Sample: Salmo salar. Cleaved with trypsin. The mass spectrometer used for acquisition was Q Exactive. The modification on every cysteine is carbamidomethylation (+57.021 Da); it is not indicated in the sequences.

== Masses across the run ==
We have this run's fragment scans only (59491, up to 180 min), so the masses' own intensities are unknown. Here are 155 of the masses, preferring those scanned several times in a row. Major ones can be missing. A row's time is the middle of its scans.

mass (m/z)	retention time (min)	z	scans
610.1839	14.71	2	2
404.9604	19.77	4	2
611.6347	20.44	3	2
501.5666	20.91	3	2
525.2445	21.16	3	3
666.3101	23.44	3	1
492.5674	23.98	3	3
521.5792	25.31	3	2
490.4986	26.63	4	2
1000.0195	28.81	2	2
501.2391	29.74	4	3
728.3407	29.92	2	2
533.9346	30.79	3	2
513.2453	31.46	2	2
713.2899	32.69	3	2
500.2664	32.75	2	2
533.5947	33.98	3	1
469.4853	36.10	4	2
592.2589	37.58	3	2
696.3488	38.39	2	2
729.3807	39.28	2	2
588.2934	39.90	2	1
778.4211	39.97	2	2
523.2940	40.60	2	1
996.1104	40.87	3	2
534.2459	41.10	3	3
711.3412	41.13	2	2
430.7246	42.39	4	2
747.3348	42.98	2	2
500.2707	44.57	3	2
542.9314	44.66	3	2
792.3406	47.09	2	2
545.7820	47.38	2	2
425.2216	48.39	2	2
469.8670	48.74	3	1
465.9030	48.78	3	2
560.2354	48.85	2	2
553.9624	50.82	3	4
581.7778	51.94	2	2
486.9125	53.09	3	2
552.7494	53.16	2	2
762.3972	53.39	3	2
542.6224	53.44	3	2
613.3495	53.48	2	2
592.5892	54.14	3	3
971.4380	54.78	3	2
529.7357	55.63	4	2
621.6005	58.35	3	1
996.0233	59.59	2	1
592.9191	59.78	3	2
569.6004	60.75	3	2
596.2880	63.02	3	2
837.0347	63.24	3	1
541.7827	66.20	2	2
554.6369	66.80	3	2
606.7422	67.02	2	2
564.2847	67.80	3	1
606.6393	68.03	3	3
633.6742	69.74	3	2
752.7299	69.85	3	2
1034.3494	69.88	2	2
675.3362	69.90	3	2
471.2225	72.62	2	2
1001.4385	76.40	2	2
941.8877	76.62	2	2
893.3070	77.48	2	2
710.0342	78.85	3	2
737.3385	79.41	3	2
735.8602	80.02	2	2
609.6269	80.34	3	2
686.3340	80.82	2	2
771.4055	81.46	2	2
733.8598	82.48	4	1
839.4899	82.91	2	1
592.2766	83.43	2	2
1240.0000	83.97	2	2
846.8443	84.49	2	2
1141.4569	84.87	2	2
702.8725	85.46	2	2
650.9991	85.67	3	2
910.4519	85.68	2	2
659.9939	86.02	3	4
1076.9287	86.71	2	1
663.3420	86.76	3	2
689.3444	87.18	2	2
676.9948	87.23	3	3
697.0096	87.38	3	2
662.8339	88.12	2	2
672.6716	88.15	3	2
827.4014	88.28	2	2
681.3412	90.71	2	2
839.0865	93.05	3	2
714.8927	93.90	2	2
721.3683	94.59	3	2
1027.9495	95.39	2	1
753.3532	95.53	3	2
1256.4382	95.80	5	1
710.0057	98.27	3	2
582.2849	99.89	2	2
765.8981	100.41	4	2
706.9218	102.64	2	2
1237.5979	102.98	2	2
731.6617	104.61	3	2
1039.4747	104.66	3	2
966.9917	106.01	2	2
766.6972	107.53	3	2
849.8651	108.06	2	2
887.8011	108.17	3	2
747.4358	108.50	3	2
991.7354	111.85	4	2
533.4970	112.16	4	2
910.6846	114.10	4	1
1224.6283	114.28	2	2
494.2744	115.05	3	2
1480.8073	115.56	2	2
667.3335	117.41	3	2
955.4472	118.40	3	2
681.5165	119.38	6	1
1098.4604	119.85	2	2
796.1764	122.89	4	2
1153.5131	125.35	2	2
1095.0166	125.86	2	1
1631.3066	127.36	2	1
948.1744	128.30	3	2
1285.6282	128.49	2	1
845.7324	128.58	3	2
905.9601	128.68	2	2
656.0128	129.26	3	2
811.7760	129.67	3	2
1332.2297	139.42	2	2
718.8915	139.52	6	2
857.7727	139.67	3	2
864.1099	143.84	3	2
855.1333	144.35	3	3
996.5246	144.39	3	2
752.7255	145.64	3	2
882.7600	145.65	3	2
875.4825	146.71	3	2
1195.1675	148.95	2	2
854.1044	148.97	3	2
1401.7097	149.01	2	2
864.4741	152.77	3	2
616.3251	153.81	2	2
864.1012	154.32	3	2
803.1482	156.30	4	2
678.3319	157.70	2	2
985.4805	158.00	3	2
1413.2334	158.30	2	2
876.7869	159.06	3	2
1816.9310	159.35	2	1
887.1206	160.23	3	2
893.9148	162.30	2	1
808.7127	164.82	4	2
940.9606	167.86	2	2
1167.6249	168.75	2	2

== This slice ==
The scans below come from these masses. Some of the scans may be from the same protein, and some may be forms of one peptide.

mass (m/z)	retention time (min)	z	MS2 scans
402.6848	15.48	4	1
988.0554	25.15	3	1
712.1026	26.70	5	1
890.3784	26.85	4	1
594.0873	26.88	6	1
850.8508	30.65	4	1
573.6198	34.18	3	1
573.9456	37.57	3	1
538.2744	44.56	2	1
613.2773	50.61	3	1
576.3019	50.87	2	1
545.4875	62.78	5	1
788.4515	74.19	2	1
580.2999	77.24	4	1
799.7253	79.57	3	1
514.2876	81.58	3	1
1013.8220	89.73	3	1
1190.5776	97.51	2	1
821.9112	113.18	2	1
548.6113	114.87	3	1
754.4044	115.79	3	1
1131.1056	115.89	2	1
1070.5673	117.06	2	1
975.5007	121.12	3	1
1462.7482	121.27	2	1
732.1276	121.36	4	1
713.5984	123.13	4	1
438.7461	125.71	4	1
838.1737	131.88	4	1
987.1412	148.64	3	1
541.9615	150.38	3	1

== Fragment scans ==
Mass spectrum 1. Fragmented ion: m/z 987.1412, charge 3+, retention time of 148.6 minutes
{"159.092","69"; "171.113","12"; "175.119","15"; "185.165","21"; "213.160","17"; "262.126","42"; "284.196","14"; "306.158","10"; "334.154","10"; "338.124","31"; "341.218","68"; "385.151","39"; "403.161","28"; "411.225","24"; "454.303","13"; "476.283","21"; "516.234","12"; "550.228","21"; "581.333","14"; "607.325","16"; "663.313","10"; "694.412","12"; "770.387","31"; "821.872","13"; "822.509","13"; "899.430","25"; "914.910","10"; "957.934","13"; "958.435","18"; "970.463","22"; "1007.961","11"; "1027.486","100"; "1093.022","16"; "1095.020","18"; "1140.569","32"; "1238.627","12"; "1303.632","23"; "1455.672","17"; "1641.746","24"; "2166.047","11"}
Peak identities:
Imm-W 159.092
internal LIG 284.196
b3-H2O 385.151
b3 403.161
y3 411.225
b4 550.228
y5 581.333
b5 663.313
y6 694.412
y7 822.509
y17 2+ 957.934
y17 2+ iso1 958.435
y11 1238.627
y13 1455.672
y15 1641.746
Sequence: DTWFLIGLVSWGEGCGDEDKLGIYTK [probable]
Protein: Vitamin K-dependent protein C (proc, A0A1S3LUK3)

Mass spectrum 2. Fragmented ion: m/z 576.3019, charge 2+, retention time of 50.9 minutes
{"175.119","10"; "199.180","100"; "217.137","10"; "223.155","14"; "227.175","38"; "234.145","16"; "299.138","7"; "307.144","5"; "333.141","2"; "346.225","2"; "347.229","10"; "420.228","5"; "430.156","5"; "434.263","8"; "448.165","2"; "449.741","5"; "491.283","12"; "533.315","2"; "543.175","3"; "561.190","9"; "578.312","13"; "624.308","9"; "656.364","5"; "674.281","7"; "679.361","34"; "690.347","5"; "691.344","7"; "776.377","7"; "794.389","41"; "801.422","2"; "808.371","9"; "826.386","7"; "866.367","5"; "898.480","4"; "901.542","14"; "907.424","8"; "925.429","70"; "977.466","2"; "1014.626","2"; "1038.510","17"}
Peak identities:
a2 199.180
b2 227.175
y2 234.145
internal TSGS 333.141
y3 347.229
y4 434.263
y5 491.283
y6 578.312
y7 679.361
y8-H2O 776.377
y8 794.389
y9-H2O 907.424
y9 925.429
y10 1038.510
Sequence: ILMDTSGSISK [secure]
Protein: C3/C5 convertase (si:ch1073-280e3.1, A0A1S3NRD5)

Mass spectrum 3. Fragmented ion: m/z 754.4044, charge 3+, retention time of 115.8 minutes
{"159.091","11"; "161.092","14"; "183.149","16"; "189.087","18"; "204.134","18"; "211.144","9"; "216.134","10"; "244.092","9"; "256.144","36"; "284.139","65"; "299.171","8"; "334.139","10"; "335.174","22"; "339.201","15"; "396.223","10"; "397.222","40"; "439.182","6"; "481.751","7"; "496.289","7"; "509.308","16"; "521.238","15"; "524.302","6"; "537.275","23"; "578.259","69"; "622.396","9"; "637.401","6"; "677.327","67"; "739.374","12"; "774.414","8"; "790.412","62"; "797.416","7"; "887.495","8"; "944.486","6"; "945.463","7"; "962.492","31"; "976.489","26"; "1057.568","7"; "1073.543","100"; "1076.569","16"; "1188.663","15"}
Peak identities:
Imm-W 159.091
a2 161.092
internal PI-CO 183.149
b2 189.087
y2 204.134
internal PI 211.144
internal SK 216.134
internal GGE 244.092
b5 2+ 284.139
internal IQG 299.171
b3-H2O 334.139
y3 335.174
internal PIQ 339.201
internal PIQG 396.223
internal LPW 397.222
b4 439.182
b9 2+ 481.751
internal PWLV 496.289
internal PIQGL 509.308
y5 521.238
y10 2+ 537.275
y6 578.259
internal PIQGLL 622.396
y7 677.327
y8 790.412
b9-H2O 944.486
b9-NH3 945.463
b9 962.492
y9 976.489
b10-H2O 1057.568
y10 1073.543
b11 1188.663
Sequence: TSYSKPIQGLLPWLVGGEMGK [secure]
Protein: Vitamin K-dependent protein C (proc, A0A1S3LUK3)

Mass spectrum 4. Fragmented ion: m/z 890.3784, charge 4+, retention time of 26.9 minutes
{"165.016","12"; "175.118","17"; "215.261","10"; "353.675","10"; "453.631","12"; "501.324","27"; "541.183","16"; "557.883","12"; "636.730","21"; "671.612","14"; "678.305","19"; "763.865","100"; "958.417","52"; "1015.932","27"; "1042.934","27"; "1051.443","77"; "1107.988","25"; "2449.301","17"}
Peak identities:
y1 175.118
y4 501.324
b4 541.183
b11 2+ 636.730
y12 2+ 763.865
y16 2+ 958.417
y17 2+ 1015.932
y18-NH3 2+ 1042.934
y18 2+ 1051.443
y19 2+ 1107.988
Sequence: HCDQPSTATNCAIAN[+0.9840]GGCDHECQNNKDGLRR with an M+1 precursor [probable]
Protein: Vitamin K-dependent protein C (proc, A0A1S3LUK3)

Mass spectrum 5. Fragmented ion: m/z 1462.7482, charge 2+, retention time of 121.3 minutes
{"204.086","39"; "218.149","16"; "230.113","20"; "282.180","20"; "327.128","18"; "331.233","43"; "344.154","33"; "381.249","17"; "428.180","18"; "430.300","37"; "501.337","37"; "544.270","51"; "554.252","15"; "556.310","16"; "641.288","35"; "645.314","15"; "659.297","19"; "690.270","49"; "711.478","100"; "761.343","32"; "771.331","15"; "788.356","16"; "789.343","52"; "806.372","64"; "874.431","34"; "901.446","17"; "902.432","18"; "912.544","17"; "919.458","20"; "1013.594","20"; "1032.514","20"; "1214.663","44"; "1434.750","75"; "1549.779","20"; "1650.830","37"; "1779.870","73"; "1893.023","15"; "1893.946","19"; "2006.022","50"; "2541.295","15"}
Peak identities:
y2 218.149
internal TQ 230.113
internal PLA 282.180
y3 331.233
internal TQN 344.154
internal PLAV 381.249
y4 430.300
y5 501.337
b6-NH3 690.270
y7 711.478
b7-H2O 788.356
b7-NH3 789.343
b7 806.372
b8-H2O 901.446
b8-NH3 902.432
y10 912.544
b8 919.458
y11 1013.594
y13 1214.663
y15 1434.750
y16 1549.779
y17 1650.830
y18 1779.870
y20 2006.022
Sequence: FSETQNVILIETDGYSNTGGSPLAVLAK [secure]
Protein: C3/C5 convertase (si:ch1073-280e3.1, A0A1S3NRD5)

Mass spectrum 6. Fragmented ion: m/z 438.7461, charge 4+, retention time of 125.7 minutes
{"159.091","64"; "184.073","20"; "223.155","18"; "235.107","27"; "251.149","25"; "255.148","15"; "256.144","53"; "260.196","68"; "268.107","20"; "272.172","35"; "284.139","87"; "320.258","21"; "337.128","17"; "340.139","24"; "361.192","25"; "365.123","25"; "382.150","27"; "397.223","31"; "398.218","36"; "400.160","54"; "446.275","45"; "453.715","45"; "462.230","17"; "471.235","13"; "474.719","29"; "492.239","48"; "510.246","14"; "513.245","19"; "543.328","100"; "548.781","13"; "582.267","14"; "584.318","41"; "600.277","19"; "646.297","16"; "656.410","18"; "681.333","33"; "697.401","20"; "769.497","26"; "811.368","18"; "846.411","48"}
Peak identities:
Imm-W 159.091
internal HI-CO 223.155
a2 235.107
internal HI 251.149
internal PW-CO 256.144
y2 260.196
internal PW 284.139
b3-H2O 382.150
internal LPW 397.223
internal FHI 398.218
b3 400.160
y3 446.275
internal SVFH 471.235
b8 2+ 492.239
b4 513.245
y4 543.328
b9 2+ 548.781
b5-H2O 582.267
b5 600.277
y5 656.410
b6-H2O 681.333
y6 769.497
b7 846.411
Sequence: DFHISVFHLLPWLK [secure]
Protein: C3/C5 convertase (si:ch1073-280e3.1, A0A1S3NRD5)

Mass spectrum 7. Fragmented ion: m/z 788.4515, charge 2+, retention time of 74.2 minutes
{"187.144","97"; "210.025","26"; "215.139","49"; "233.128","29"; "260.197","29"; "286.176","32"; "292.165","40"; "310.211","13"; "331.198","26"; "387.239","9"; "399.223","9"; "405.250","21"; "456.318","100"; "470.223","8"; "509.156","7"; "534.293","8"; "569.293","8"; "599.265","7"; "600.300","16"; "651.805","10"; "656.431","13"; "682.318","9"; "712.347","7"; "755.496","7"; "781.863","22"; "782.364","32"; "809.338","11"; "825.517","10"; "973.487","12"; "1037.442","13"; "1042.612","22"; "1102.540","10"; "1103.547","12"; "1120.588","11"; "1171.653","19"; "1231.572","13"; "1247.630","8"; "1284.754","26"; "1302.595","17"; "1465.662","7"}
Peak identities:
y2 260.197
b2 292.165
internal PVI 310.211
b3-H2O 387.239
b3 405.250
y4 456.318
b4 534.293
y6 656.431
y7 755.496
y10 1042.612
b10 1120.588
y11 1171.653
y12 1284.754
Sequence: YKLEGTEVTVPVIK [secure]
Protein: Vitamin K-dependent protein C (proc, A0A1S3LUK3)

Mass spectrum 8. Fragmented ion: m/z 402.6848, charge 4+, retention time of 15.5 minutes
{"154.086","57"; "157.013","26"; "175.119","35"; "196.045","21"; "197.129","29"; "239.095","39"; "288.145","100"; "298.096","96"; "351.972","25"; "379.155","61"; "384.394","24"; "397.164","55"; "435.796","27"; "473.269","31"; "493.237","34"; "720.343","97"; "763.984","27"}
Peak identities:
y1 175.119
internal VP 197.129
b2 298.096
b10 3+ 379.155
b3 397.164
y9 2+ 493.237
y6 720.343
Sequence: HCVPEGAHSCGQIR [probable]
Protein: Vitamin K-dependent protein C (proc, A0A1S3LUK3)

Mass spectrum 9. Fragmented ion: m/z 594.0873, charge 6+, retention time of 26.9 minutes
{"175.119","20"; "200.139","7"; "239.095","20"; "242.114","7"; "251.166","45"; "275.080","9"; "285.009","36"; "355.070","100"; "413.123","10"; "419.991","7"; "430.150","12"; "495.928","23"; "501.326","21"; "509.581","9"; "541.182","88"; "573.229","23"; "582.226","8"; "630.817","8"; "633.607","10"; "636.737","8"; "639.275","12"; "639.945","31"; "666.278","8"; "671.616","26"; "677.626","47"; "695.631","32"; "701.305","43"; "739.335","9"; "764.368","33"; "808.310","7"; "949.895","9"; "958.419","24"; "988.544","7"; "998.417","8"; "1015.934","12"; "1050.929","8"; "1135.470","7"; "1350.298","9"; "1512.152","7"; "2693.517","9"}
Peak identities:
y1 175.119
y4 2+ 251.166
internal NC 275.080
b3 413.123
y4 501.326
y12 3+ 509.581
b4 541.182
y10 2+ 630.817
b11 2+ 636.737
y16 3+ 639.275
y17 3+ 677.626
y18 3+ 701.305
b7-H2O 808.310
y16-NH3 2+ 949.895
y16 2+ 958.419
b9 998.417
y17 2+ 1015.934
Sequence: HCDQPSTATNCAIAN[+0.9840]GGCDHECQNNKDGLRR with an M+2 precursor [probable]
Protein: Vitamin K-dependent protein C (proc, A0A1S3LUK3)

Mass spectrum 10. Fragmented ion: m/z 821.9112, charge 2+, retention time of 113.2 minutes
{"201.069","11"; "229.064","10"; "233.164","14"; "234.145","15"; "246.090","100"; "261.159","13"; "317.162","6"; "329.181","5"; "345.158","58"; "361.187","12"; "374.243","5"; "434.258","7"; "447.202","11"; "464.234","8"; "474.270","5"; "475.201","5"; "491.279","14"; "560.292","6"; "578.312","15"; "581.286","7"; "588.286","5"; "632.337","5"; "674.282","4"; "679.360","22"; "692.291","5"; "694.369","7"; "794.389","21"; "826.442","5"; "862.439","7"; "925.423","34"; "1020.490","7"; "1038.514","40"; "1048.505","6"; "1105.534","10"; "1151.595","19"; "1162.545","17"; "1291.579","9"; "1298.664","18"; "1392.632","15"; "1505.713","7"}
Compared with scan 2, the neutral mass is about 491.22 Da heavier. Recurring here: scan 2's y2, y4, y5, y6, y7, y8, y9 and y10.
Peak identities:
b2-NH3 229.064
internal FI-CO 233.164
y2 234.145
b2 246.090
internal FI 261.159
a3 317.162
b3 345.158
internal NVF 361.187
internal FIL 374.243
y4 434.258
internal NVFI 474.270
b4-NH3 475.201
y5 491.279
y6 578.312
b5-NH3 588.286
y7 679.360
y8 794.389
y9 925.423
y10 1038.514
y11 1151.595
y12 1298.664
Sequence: MNVFILMDTSGSISK [secure]
Protein: C3/C5 convertase (si:ch1073-280e3.1, A0A1S3NRD5)

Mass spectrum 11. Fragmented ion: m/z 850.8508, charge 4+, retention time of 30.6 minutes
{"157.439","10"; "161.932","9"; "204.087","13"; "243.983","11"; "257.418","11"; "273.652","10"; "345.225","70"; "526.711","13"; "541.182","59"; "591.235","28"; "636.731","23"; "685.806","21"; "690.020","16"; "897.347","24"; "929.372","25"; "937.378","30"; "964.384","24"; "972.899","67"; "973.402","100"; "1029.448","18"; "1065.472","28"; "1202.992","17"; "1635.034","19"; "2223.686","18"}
Peak identities:
y3 345.225
b4 541.182
b11 2+ 636.731
y11 2+ 685.806
b8 897.347
y16 2+ 937.378
y17-NH3 2+ 964.384
y17 2+ 972.899
y17 2+ iso1 973.402
y18 2+ 1029.448
Sequence: HCDQPSTATNCAIANGGCDHECQNNKDGLR [probable]
Protein: Vitamin K-dependent protein C (proc, A0A1S3LUK3)

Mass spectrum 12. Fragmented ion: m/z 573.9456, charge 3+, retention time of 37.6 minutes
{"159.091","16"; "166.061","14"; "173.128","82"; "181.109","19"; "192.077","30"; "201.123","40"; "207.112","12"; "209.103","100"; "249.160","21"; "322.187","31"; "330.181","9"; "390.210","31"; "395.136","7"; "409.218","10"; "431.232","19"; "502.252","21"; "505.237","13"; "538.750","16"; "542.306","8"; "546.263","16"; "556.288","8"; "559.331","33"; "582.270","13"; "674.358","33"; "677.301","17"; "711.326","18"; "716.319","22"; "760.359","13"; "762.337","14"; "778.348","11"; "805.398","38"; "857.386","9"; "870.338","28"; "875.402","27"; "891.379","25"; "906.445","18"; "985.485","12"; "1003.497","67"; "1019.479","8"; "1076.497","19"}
Peak identities:
Imm-W 159.091
a2 173.128
b2 201.123
y3 390.210
y4 505.237
y9 2+ 538.750
y13 2+ 760.359
y6 762.337
y7 891.379
y8 1019.479
y9 1076.497
Sequence: TVVTGWGKEEQN[+0.9840]SQR [probable]
Protein: Vitamin K-dependent protein C (proc, A0A1S3LUK3)
Probable co-eluting peptide: AHISFCPTMDQQRK, 3+, precursor 573.61. Ions: b2 209.103, b3 322.187, b4 409.218, b5 556.288, y4 559.331, y5 674.358, b6 716.319, y6 805.398, y7 906.445, y8 1003.497

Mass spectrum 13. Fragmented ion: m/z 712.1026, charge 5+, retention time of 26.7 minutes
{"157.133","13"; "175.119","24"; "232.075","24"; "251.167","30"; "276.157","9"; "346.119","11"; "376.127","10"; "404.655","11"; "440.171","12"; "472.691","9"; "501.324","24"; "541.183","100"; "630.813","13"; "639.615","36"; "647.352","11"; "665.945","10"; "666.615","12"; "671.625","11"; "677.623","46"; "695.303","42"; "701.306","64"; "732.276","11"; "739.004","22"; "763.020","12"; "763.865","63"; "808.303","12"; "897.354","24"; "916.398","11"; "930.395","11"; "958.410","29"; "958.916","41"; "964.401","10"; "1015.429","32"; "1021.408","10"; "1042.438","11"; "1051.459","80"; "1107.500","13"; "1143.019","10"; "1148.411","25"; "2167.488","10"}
Compared with scan 11, the neutral mass is about 156.10 Da heavier. Recurring here: that scan's b4 and b8. Shifted by that mass, divided by the ion's charge: that scan's y3 to 501.324 (y4 here), y11 2+ to 763.865 (y12 2+ here), y16 2+ to 1015.429 (y17 2+ here), y18 2+ to 1107.500 (y19 2+ here).
Peak identities:
y1 175.119
internal CA 232.075
y4 2+ 251.167
internal NCA 346.119
internal TNC 376.127
b7-H2O 2+ 404.655
b8-H2O 2+ 440.171
y4 501.324
b4 541.183
y10 2+ 630.813
y12 2+ 763.865
b7-H2O 808.303
b8 897.354
y16 2+ 958.410
y16 2+ iso1 958.916
y17 2+ 1015.429
y18-NH3 2+ 1042.438
y19 2+ 1107.500
y20 2+ 1143.019
Sequence: HCDQPSTATNCAIANGGCDHECQNNKDGLRR [probable]
Protein: Vitamin K-dependent protein C (proc, A0A1S3LUK3)

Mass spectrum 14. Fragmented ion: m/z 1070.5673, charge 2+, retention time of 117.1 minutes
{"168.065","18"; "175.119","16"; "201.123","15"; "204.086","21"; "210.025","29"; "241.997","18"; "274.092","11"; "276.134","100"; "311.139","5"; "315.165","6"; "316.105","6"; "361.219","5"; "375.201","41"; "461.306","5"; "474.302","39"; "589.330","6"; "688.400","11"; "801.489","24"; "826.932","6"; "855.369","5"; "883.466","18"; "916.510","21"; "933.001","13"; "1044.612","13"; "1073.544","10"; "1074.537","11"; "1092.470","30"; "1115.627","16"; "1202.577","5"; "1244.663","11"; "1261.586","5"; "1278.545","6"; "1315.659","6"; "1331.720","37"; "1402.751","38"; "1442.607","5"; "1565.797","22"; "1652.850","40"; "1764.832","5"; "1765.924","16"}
Peak identities:
y1 175.119
internal IS 201.123
b2 276.134
internal AKD 315.165
y3 361.219
b3 375.201
y4 474.302
y5 589.330
y6 688.400
y7 801.489
y15 2+ 826.932
y16 2+ 883.466
y8 916.510
y17 2+ 933.001
y9 1044.612
y10 1115.627
y12 1331.720
y13 1402.751
y14 1565.797
y15 1652.850
y16 1765.924
Sequence: FQVISYASQ[+0.9840]AKDIVDIVSR [secure]
Protein: C3/C5 convertase (si:ch1073-280e3.1, A0A1S3NRD5)

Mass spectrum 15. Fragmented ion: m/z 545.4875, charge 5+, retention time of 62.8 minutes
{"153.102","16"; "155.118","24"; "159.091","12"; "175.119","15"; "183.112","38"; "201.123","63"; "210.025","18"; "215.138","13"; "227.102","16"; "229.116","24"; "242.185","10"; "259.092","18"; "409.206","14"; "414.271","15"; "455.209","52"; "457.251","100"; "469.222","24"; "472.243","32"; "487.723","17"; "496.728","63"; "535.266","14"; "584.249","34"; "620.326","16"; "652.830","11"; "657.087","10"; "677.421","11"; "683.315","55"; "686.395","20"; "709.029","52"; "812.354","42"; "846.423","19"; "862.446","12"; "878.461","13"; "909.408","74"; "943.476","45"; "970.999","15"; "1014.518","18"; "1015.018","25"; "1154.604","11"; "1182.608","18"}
Peak identities:
Imm-W 159.091
y1 175.119
a2 201.123
b2 229.116
y4 457.251
y8 2+ 472.243
y6 686.395
y18 3+ 709.029
y7 846.423
y8 943.476
y16 2+ 970.999
y17 2+ 1014.518
y17 2+ iso1 1015.018
b20 2+ 1182.608
Sequence: VEEIKPSWTARPICLPCTKPANR [probable]
Protein: C3/C5 convertase (si:ch1073-280e3.1, A0A1S3NRD5)

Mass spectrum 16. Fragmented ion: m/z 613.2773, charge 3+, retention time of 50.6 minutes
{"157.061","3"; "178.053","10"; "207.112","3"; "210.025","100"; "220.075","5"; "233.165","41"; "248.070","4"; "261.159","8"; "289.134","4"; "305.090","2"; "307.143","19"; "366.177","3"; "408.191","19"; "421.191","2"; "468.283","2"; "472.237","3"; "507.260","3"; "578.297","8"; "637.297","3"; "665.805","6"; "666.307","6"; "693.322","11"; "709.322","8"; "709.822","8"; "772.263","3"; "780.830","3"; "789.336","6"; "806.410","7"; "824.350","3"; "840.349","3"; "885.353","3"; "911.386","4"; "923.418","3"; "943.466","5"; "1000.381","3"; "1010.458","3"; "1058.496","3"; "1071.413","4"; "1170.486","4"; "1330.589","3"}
Peak identities:
internal CS-CO 220.075
a2 233.165
internal CS 248.070
b2 261.159
y2-H2O 289.134
internal CSG 305.090
y2 307.143
internal DHI 366.177
y3 408.191
b3 421.191
y8 2+ 472.237
y4 507.260
y5 578.297
y12 2+ 637.297
y13 2+ 665.805
y13 2+ iso1 666.307
y6 693.322
y14 2+ 709.322
y14 2+ iso1 709.822
y15-NH3 2+ 780.830
y15 2+ 789.336
y7 806.410
y8 943.466
y9 1058.496
Sequence: FLCSGGSADHIDAVTCK [secure]
Protein: C3/C5 convertase (si:ch1073-280e3.1, A0A1S3NRD5)

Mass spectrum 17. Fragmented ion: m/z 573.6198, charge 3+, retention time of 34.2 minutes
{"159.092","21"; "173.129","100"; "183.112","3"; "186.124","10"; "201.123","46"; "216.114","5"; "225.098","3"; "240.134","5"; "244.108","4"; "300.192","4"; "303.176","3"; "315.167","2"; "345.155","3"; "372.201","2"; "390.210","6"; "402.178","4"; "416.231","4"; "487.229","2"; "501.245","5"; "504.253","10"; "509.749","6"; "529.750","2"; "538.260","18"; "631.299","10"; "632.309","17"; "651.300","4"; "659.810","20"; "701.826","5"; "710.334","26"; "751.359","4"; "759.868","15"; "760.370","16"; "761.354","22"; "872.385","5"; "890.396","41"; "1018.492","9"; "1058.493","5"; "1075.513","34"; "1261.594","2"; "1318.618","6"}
Against scan 12, this peptide measures about 0.98 Da lighter. Recurring here: scan 12's b2 and y3. Shifted by that mass: scan 12's y4 to 504.253, y6 to 761.354, y7 to 890.396, y8 to 1018.492, y9 to 1075.513.
Peak identities:
Imm-W 159.092
a2 173.129
b2-H2O 183.112
internal GK 186.124
b2 201.123
internal GW-CO 216.114
internal GW 244.108
b3 300.192
y2 303.176
internal GKE 315.167
internal TGW 345.155
y3-H2O 372.201
y3 390.210
internal TGWG 402.178
y4-NH3 487.229
internal WGKE 501.245
y4 504.253
y8 2+ 509.749
y9-NH3 2+ 529.750
y9 2+ 538.260
y10 2+ 631.299
y5 632.309
y11-NH3 2+ 651.300
y11 2+ 659.810
y12-NH3 2+ 701.826
y12 2+ 710.334
y13-NH3 2+ 751.359
y13 2+ 759.868
y13 2+ iso1 760.370
y6 761.354
y7-H2O 872.385
y7 890.396
y8 1018.492
y9-NH3 1058.493
y9 1075.513
y10 1261.594
y11 1318.618
Sequence: TVVTGWGKEEQNSQR [secure]
Protein: Vitamin K-dependent protein C (proc, A0A1S3LUK3)

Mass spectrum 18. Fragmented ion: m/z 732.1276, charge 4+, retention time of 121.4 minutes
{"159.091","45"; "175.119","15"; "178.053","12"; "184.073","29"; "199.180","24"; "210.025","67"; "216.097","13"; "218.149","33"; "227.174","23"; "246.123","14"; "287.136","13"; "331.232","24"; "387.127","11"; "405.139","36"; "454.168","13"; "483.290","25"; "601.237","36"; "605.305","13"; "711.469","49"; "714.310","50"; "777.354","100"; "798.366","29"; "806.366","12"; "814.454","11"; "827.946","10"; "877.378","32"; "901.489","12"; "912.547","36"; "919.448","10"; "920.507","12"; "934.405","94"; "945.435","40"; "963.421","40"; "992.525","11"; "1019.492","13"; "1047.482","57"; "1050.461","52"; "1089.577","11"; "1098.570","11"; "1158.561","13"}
Peak identities:
y2 218.149
y3 331.232
y7 711.469
b7 806.366
y10 912.547
b8 919.448
Sequence: FSETQNVILIETDGYSNTGGSPLAVLAK with an M+1 precursor [uncertain]
Protein: C3/C5 convertase (si:ch1073-280e3.1, A0A1S3NRD5), if the peptide is right

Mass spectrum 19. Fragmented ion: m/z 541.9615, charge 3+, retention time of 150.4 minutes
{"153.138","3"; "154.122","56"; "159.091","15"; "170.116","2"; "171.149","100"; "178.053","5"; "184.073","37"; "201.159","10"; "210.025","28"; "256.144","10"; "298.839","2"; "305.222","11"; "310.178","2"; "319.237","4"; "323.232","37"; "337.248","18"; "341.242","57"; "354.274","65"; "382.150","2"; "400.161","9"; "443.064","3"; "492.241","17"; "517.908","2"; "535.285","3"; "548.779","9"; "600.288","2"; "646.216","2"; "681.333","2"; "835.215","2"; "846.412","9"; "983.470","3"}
Relative to scan 6, this peptide measures about 128.09 Da lighter. The peaks in common include scan 6's b3, b7, b8 2+ and b9 2+.
Peak identities:
Imm-W 159.091
b3-H2O 382.150
b3 400.161
b8 2+ 492.241
b9 2+ 548.779
b6-H2O 681.333
b7 846.412
b8 983.470
Sequence: DFHISVFHLLPWL [probable]
Protein: C3/C5 convertase (si:ch1073-280e3.1, A0A1S3NRD5)

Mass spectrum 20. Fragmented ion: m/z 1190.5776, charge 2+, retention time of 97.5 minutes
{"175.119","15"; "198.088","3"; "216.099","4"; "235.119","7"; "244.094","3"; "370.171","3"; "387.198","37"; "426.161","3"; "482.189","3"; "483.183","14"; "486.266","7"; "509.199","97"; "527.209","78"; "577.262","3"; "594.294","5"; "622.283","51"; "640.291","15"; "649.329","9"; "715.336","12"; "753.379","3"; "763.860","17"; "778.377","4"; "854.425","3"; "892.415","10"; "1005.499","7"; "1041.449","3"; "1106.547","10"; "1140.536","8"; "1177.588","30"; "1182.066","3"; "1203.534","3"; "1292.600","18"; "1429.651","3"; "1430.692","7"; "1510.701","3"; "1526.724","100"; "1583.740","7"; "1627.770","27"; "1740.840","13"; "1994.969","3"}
Peak identities:
y1 175.119
internal NT-H2O 198.088
internal NT 216.099
internal PH 235.119
internal EN 244.094
y3-NH3 370.171
y3 387.198
b4 426.161
y4 486.266
b5-H2O 509.199
b5 527.209
b6-H2O 622.283
b6 640.291
y5 649.329
y12 2+ 715.336
b7 753.379
y13 2+ 763.860
y6 778.377
b8 854.425
y7 892.415
y8 1005.499
y9 1106.547
y10 1177.588
prec-NH3 2+ 1182.066
y11 1292.600
y13 1526.724
y14 1627.770
y15 1740.840
Sequence: [-17.0265]-QAENTLLTPHDATLNEYVPDR [secure]
Protein: C3/C5 convertase (si:ch1073-280e3.1, A0A1S3NRD5)

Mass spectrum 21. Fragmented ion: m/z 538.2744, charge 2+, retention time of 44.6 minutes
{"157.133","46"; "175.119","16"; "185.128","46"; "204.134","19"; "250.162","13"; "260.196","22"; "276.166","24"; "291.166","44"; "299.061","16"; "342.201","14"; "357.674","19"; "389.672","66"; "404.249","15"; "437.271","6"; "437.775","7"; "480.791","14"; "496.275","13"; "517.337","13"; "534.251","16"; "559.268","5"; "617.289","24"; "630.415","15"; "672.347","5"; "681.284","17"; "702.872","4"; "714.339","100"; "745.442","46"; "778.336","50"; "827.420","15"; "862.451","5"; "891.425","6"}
Peak identities:
a2 157.133
y1 175.119
b2 185.128
y2 276.166
y6-CH4SO 2+ 357.674
y6 2+ 389.672
y4 534.251
y5-CH4SO 617.289
y5 681.284
y6-CH4SO 714.339
y6 778.336
y7-CH4SO 827.420
y7 891.425
Sequence: ALLPM[+15.9949]EETR [secure]
Protein: C3/C5 convertase (si:ch1073-280e3.1, A0A1S3NRD5)

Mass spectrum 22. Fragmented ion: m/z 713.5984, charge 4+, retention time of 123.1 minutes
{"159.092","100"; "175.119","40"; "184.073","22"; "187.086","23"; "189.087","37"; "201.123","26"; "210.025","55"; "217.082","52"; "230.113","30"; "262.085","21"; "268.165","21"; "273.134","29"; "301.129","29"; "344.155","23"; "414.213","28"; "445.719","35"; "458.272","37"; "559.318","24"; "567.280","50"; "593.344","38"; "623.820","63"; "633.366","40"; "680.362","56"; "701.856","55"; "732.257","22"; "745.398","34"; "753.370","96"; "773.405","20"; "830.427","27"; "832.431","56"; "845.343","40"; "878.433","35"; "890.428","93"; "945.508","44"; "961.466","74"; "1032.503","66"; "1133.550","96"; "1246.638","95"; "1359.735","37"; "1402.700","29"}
Peak identities:
Imm-W 159.092
y1 175.119
a2 189.087
internal SI 201.123
b2 217.082
internal TQ 230.113
internal TC 262.085
internal NW-CO 273.134
internal NW 301.129
internal TQN 344.155
internal NWI 414.213
y7 2+ 445.719
y10 2+ 567.280
y5 593.344
y11 2+ 623.820
y12 2+ 680.362
b7-H2O 732.257
y6 753.370
y13 2+ 773.405
y14 2+ 830.427
b8-H2O 845.343
y7 890.428
y8 961.466
y9 1032.503
y10 1133.550
y11 1246.638
Sequence: SETCQGSIVTQNWILTAAHCFSAIR with an M+1 precursor [secure]
Protein: C3/C5 convertase (si:ch1073-280e3.1, A0A1S3NRD5)

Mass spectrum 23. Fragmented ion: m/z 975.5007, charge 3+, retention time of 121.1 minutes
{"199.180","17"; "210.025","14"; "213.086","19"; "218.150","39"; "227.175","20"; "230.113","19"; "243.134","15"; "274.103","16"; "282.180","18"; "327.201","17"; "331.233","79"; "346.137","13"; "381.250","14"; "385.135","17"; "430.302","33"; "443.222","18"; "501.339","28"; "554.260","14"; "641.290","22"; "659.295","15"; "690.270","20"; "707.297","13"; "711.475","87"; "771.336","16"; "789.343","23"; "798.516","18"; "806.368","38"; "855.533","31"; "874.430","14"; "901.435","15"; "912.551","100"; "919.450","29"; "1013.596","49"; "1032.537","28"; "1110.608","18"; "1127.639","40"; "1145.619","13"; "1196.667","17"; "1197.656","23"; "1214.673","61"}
The same neutral mass as scan 5, in a different charge state and at about the same time. The peaks in common include that scan's y2, y3, y4, y5, y7, y10, y11 and y13.
Peak identities:
internal IL-CO 199.180
y2 218.150
internal IL 227.175
internal TQ 230.113
internal IE 243.134
internal TDG 274.103
internal PLA 282.180
internal NVI 327.201
y3 331.233
b3-H2O 346.137
internal PLAV 381.250
y4 430.302
internal TQNV 443.222
y5 501.339
b6-NH3 690.270
b6 707.297
y7 711.475
b7-NH3 789.343
b7 806.368
y9 855.533
b8-H2O 901.435
y10 912.551
b8 919.450
y11 1013.596
b9 1032.537
y12-NH3 1110.608
y12 1127.639
b10 1145.619
y13-H2O 1196.667
y13-NH3 1197.656
y13 1214.673
Sequence: FSETQNVILIETDGYSNTGGSPLAVLAK [secure]
Protein: C3/C5 convertase (si:ch1073-280e3.1, A0A1S3NRD5)

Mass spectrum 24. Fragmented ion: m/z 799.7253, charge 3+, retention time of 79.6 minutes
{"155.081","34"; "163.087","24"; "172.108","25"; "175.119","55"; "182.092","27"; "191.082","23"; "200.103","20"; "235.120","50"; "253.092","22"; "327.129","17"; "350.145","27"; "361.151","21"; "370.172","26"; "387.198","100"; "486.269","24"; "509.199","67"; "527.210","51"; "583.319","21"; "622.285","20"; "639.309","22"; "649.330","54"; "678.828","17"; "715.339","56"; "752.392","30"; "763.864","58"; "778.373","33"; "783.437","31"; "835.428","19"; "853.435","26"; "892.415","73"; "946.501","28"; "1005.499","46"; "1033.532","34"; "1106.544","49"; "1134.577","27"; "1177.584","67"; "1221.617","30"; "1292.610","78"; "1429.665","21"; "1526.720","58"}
Against scan 20, the neutral mass is about 17.01 Da heavier. Recurring here: that scan's y7, y8, y9, y10, y11, y12 2+, y13 and y13 2+.
Peak identities:
a2 172.108
y1 175.119
b2-H2O 182.092
b2 200.103
internal PH 235.120
internal HD 253.092
internal PHD 350.145
y3-NH3 370.172
y3 387.198
y4 486.269
b5-NH3 527.210
b6-H2O 639.309
y5 649.330
y12 2+ 715.339
b7-H2O 752.392
y13 2+ 763.864
y6 778.373
b8-H2O 853.435
y7 892.415
y8 1005.499
y9 1106.544
y10 1177.584
y11 1292.610
y12 1429.665
y13 1526.720
Sequence: QAENTLLTPHDATLNEYVPDR [secure]
Protein: C3/C5 convertase (si:ch1073-280e3.1, A0A1S3NRD5)

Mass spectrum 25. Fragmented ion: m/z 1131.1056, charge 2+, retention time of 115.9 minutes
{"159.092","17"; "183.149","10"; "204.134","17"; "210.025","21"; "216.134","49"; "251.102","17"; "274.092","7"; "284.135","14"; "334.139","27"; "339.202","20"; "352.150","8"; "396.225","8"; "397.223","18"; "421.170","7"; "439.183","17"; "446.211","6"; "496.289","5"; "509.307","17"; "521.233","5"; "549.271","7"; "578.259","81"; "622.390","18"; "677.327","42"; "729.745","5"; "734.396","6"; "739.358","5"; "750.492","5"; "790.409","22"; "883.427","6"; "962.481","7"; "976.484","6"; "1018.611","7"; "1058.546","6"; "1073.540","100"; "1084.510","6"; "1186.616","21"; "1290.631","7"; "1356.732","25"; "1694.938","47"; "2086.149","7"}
Same neutral mass as scan 3, in a different charge state and at about the same time. Recurring here: that scan's b9, y2, y5, y6, y7, y8, y9 and y10.
Peak identities:
Imm-W 159.092
y2 204.134
internal SK 216.134
internal SY 251.102
b3-H2O 334.139
internal PIQ 339.202
b3 352.150
internal PIQG 396.225
internal LPW 397.223
b4-H2O 421.170
b4 439.183
y4-H2O 446.211
internal PWLV 496.289
internal PIQGL 509.307
y5 521.233
b5-H2O 549.271
y6 578.259
internal PIQGLL 622.390
y7 677.327
y8 790.409
b9 962.481
y9 976.484
b10-NH3 1058.546
y10 1073.540
y11 1186.616
y13 1356.732
y16 1694.938
Sequence: TSYSKPIQGLLPWLVGGEMGK [secure]
Protein: Vitamin K-dependent protein C (proc, A0A1S3LUK3)

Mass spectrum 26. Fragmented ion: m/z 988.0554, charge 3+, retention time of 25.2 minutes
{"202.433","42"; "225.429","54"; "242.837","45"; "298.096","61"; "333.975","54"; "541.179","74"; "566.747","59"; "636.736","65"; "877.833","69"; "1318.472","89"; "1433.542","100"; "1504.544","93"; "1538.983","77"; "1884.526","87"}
Peak identities:
b2 298.096
b4 541.179
b11 2+ 636.736
y11 1318.472
y13 1504.544
Sequence: HCDQPSTATNCAIAN[+0.9840]GGCDHECQNNK with an M+2 precursor [uncertain]
Protein: Vitamin K-dependent protein C (proc, A0A1S3LUK3), if the peptide is right

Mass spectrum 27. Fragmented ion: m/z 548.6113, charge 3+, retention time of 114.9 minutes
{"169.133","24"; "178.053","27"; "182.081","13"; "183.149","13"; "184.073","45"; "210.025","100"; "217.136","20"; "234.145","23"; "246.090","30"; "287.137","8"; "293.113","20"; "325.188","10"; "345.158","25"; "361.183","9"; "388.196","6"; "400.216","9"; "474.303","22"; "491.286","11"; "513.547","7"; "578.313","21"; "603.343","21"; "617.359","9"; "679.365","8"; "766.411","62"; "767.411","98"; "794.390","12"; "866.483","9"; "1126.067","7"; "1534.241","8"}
Peak identities:
y2 234.145
b2 246.090
b3 345.158
y5 491.286
y6 578.313
y7 679.365
y8 794.390
Sequence: MNVFILMDTSGSISK with an M+1 precursor [secure]
Protein: C3/C5 convertase (si:ch1073-280e3.1, A0A1S3NRD5)

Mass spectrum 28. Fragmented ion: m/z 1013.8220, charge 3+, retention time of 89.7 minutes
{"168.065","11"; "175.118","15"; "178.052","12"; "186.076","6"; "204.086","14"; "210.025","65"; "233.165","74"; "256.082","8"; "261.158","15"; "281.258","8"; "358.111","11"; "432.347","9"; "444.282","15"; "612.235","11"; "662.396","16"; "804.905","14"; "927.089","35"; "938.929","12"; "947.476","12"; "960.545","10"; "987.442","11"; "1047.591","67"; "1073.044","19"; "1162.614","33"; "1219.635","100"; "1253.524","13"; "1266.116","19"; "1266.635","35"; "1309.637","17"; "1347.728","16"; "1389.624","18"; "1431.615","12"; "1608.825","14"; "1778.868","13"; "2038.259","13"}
Peak identities:
y1 175.118
a2 233.165
b2 261.158
y5 662.396
y15 2+ 804.905
b18 2+ 938.929
y18 2+ 947.476
y9 960.545
y10 1047.591
y11 1162.614
y12 1219.635
y25 2+ 1266.116
y26 2+ 1309.637
y13 1347.728
y27 2+ 1389.624
y15 1608.825
Sequence: FLCSGGSADHIDAVTCKGDSGGALFLLNR with an M+1 precursor [probable]
Protein: C3/C5 convertase (si:ch1073-280e3.1, A0A1S3NRD5)

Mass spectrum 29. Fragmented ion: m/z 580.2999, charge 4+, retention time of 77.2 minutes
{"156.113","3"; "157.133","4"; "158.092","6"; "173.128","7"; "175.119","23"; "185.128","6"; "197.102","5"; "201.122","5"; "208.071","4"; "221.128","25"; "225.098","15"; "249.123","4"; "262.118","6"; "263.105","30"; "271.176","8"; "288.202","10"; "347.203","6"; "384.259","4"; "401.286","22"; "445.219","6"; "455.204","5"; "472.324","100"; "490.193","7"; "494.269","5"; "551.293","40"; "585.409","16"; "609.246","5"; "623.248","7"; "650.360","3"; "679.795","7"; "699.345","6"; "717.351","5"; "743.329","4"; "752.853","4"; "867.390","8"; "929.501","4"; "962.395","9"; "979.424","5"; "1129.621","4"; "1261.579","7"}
Peak identities:
internal IA-CO 157.133
y1-NH3 158.092
internal VT-CO 173.128
y1 175.119
internal IA 185.128
internal SH-CO 197.102
internal VT 201.122
a2 221.128
internal SH 225.098
b2 249.123
y2-NH3 271.176
y2 288.202
y3-NH3 384.259
y3 401.286
b4-H2O 455.204
y4 472.324
internal PNYD 490.193
y5 585.409
internal PNYDKV 717.351
b13 2+ 752.853
b15 2+ 867.390
y8 929.501
b8 962.395
y10 1129.621
Sequence: TFSHPNYDKVTVDNDIALLR [secure]
Protein: Vitamin K-dependent protein C (proc, A0A1S3LUK3)
Probable co-eluting peptide: FNADSDSSHHFILNSVGFATR, 4+, precursor 581.28. Ions: b2 262.118, y3 347.203, y4 494.269, y5 551.293, y6 650.360

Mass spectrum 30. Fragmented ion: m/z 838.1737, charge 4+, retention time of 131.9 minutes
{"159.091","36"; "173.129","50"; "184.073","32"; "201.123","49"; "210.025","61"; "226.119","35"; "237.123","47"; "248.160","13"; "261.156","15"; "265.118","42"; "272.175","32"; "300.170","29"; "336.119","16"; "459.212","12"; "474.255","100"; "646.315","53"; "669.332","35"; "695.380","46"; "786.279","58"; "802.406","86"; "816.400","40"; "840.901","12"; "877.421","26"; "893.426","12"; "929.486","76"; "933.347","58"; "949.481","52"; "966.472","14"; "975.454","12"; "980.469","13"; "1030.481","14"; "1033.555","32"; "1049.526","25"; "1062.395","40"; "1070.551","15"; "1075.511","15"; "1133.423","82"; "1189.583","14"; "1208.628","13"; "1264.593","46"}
Peak identities:
a2 173.129
b2 201.123
y2 261.156
y6 646.315
y8 802.406
y9 949.481
y29 3+ 1049.526
Sequence: SLLGYSTSALDQTDDKLLDVYVFGVGDNVNK with an M+3 precursor [uncertain]
Protein: C3/C5 convertase (si:ch1073-280e3.1, A0A1S3NRD5), if the peptide is right

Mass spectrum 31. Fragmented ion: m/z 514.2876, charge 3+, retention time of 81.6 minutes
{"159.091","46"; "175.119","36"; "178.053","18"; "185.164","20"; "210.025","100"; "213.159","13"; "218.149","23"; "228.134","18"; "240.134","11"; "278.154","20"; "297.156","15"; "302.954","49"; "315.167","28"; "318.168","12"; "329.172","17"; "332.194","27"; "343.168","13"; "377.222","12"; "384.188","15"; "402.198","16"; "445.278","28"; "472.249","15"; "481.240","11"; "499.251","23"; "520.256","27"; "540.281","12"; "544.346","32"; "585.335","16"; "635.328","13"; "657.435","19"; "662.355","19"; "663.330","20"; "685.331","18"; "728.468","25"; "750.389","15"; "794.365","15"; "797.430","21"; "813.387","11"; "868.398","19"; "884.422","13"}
Peak identities:
Imm-W 159.091
internal LV-CO 185.164
internal LV 213.159
y2 218.149
internal LN 228.134
b3-H2O 297.156
b3 315.167
y3 332.194
b6 2+ 343.168
b4-H2O 384.188
b4 402.198
y4 445.278
b5-H2O 481.240
b5 499.251
b10-NH3 2+ 540.281
y5 544.346
y6 657.435
b12 2+ 662.355
b6 685.331
y7 728.468
b7 813.387
b8 884.422
Sequence: KGESPWQALVLNAK [secure]
Protein: Vitamin K-dependent protein C (proc, A0A1S3LUK3)

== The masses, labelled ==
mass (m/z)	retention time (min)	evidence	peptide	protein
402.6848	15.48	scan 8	HCVPEGAHSCGQIR	proc
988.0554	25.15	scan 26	HCDQPSTATNCAIAN[+0.9840]GGCDHECQNNK with an M+2 precursor (uncertain)	proc, if the peptide is right
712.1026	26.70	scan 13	HCDQPSTATNCAIANGGCDHECQNNKDGLRR	proc
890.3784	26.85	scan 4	HCDQPSTATNCAIAN[+0.9840]GGCDHECQNNKDGLRR with an M+1 precursor	proc
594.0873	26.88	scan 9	HCDQPSTATNCAIAN[+0.9840]GGCDHECQNNKDGLRR with an M+2 precursor	proc
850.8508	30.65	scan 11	HCDQPSTATNCAIANGGCDHECQNNKDGLR	proc
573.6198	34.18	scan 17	TVVTGWGKEEQNSQR	proc
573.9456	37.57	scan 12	TVVTGWGKEEQN[+0.9840]SQR	proc
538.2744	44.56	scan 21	ALLPM[+15.9949]EETR	C3/C5 convertase (A0A1S3NRD5)
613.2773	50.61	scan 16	FLCSGGSADHIDAVTCK	C3/C5 convertase (A0A1S3NRD5)
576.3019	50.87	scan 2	ILMDTSGSISK	C3/C5 convertase (A0A1S3NRD5)
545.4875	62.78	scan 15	VEEIKPSWTARPICLPCTKPANR	C3/C5 convertase (A0A1S3NRD5)
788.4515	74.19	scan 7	YKLEGTEVTVPVIK	proc
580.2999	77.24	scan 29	TFSHPNYDKVTVDNDIALLR	proc
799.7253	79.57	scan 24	QAENTLLTPHDATLNEYVPDR	C3/C5 convertase (A0A1S3NRD5)
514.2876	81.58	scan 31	KGESPWQALVLNAK	proc
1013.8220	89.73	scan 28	FLCSGGSADHIDAVTCKGDSGGALFLLNR with an M+1 precursor	C3/C5 convertase (A0A1S3NRD5)
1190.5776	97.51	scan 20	[-17.0265]-QAENTLLTPHDATLNEYVPDR	C3/C5 convertase (A0A1S3NRD5)
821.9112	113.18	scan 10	MNVFILMDTSGSISK	C3/C5 convertase (A0A1S3NRD5)
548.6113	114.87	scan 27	MNVFILMDTSGSISK with an M+1 precursor	C3/C5 convertase (A0A1S3NRD5)
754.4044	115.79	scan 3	TSYSKPIQGLLPWLVGGEMGK	proc
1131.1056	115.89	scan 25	TSYSKPIQGLLPWLVGGEMGK	proc
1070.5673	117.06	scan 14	FQVISYASQ[+0.9840]AKDIVDIVSR	C3/C5 convertase (A0A1S3NRD5)
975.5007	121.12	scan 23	FSETQNVILIETDGYSNTGGSPLAVLAK	C3/C5 convertase (A0A1S3NRD5)
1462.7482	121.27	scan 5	FSETQNVILIETDGYSNTGGSPLAVLAK	C3/C5 convertase (A0A1S3NRD5)
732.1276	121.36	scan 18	FSETQNVILIETDGYSNTGGSPLAVLAK with an M+1 precursor (uncertain)	C3/C5 convertase (A0A1S3NRD5), if the peptide is right
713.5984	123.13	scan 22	SETCQGSIVTQNWILTAAHCFSAIR with an M+1 precursor	C3/C5 convertase (A0A1S3NRD5)
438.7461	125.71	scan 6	DFHISVFHLLPWLK	C3/C5 convertase (A0A1S3NRD5)
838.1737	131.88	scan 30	SLLGYSTSALDQTDDKLLDVYVFGVGDNVNK with an M+3 precursor (uncertain)	C3/C5 convertase (A0A1S3NRD5), if the peptide is right
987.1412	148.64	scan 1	DTWFLIGLVSWGEGCGDEDKLGIYTK	proc
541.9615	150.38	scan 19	DFHISVFHLLPWL	C3/C5 convertase (A0A1S3NRD5)

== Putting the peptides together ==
- Scans 1, 3, 4, 7, 8, 9, 11, 12, 13, 17, 25, 29 and 31: 9 peptides of Vitamin K-dependent protein C (proc, A0A1S3LUK3). These scans cover residues 118-148, 164-177, 181-215, 253-286, 319-333 and 390-415 of its 429 residues. Scan 26 may belong here too.
- Scans 2, 5, 6, 10, 14, 15, 16, 19, 20, 21, 22, 23, 24, 27 and 28: 12 peptides of C3/C5 convertase (si:ch1073-280e3.1, A0A1S3NRD5). These scans cover residues 293-307, 333-351, 405-432, 542-566, 622-644, 660-668, 700-749 and 781-794 of its 808 residues. Scans 18 and 30 may belong here too.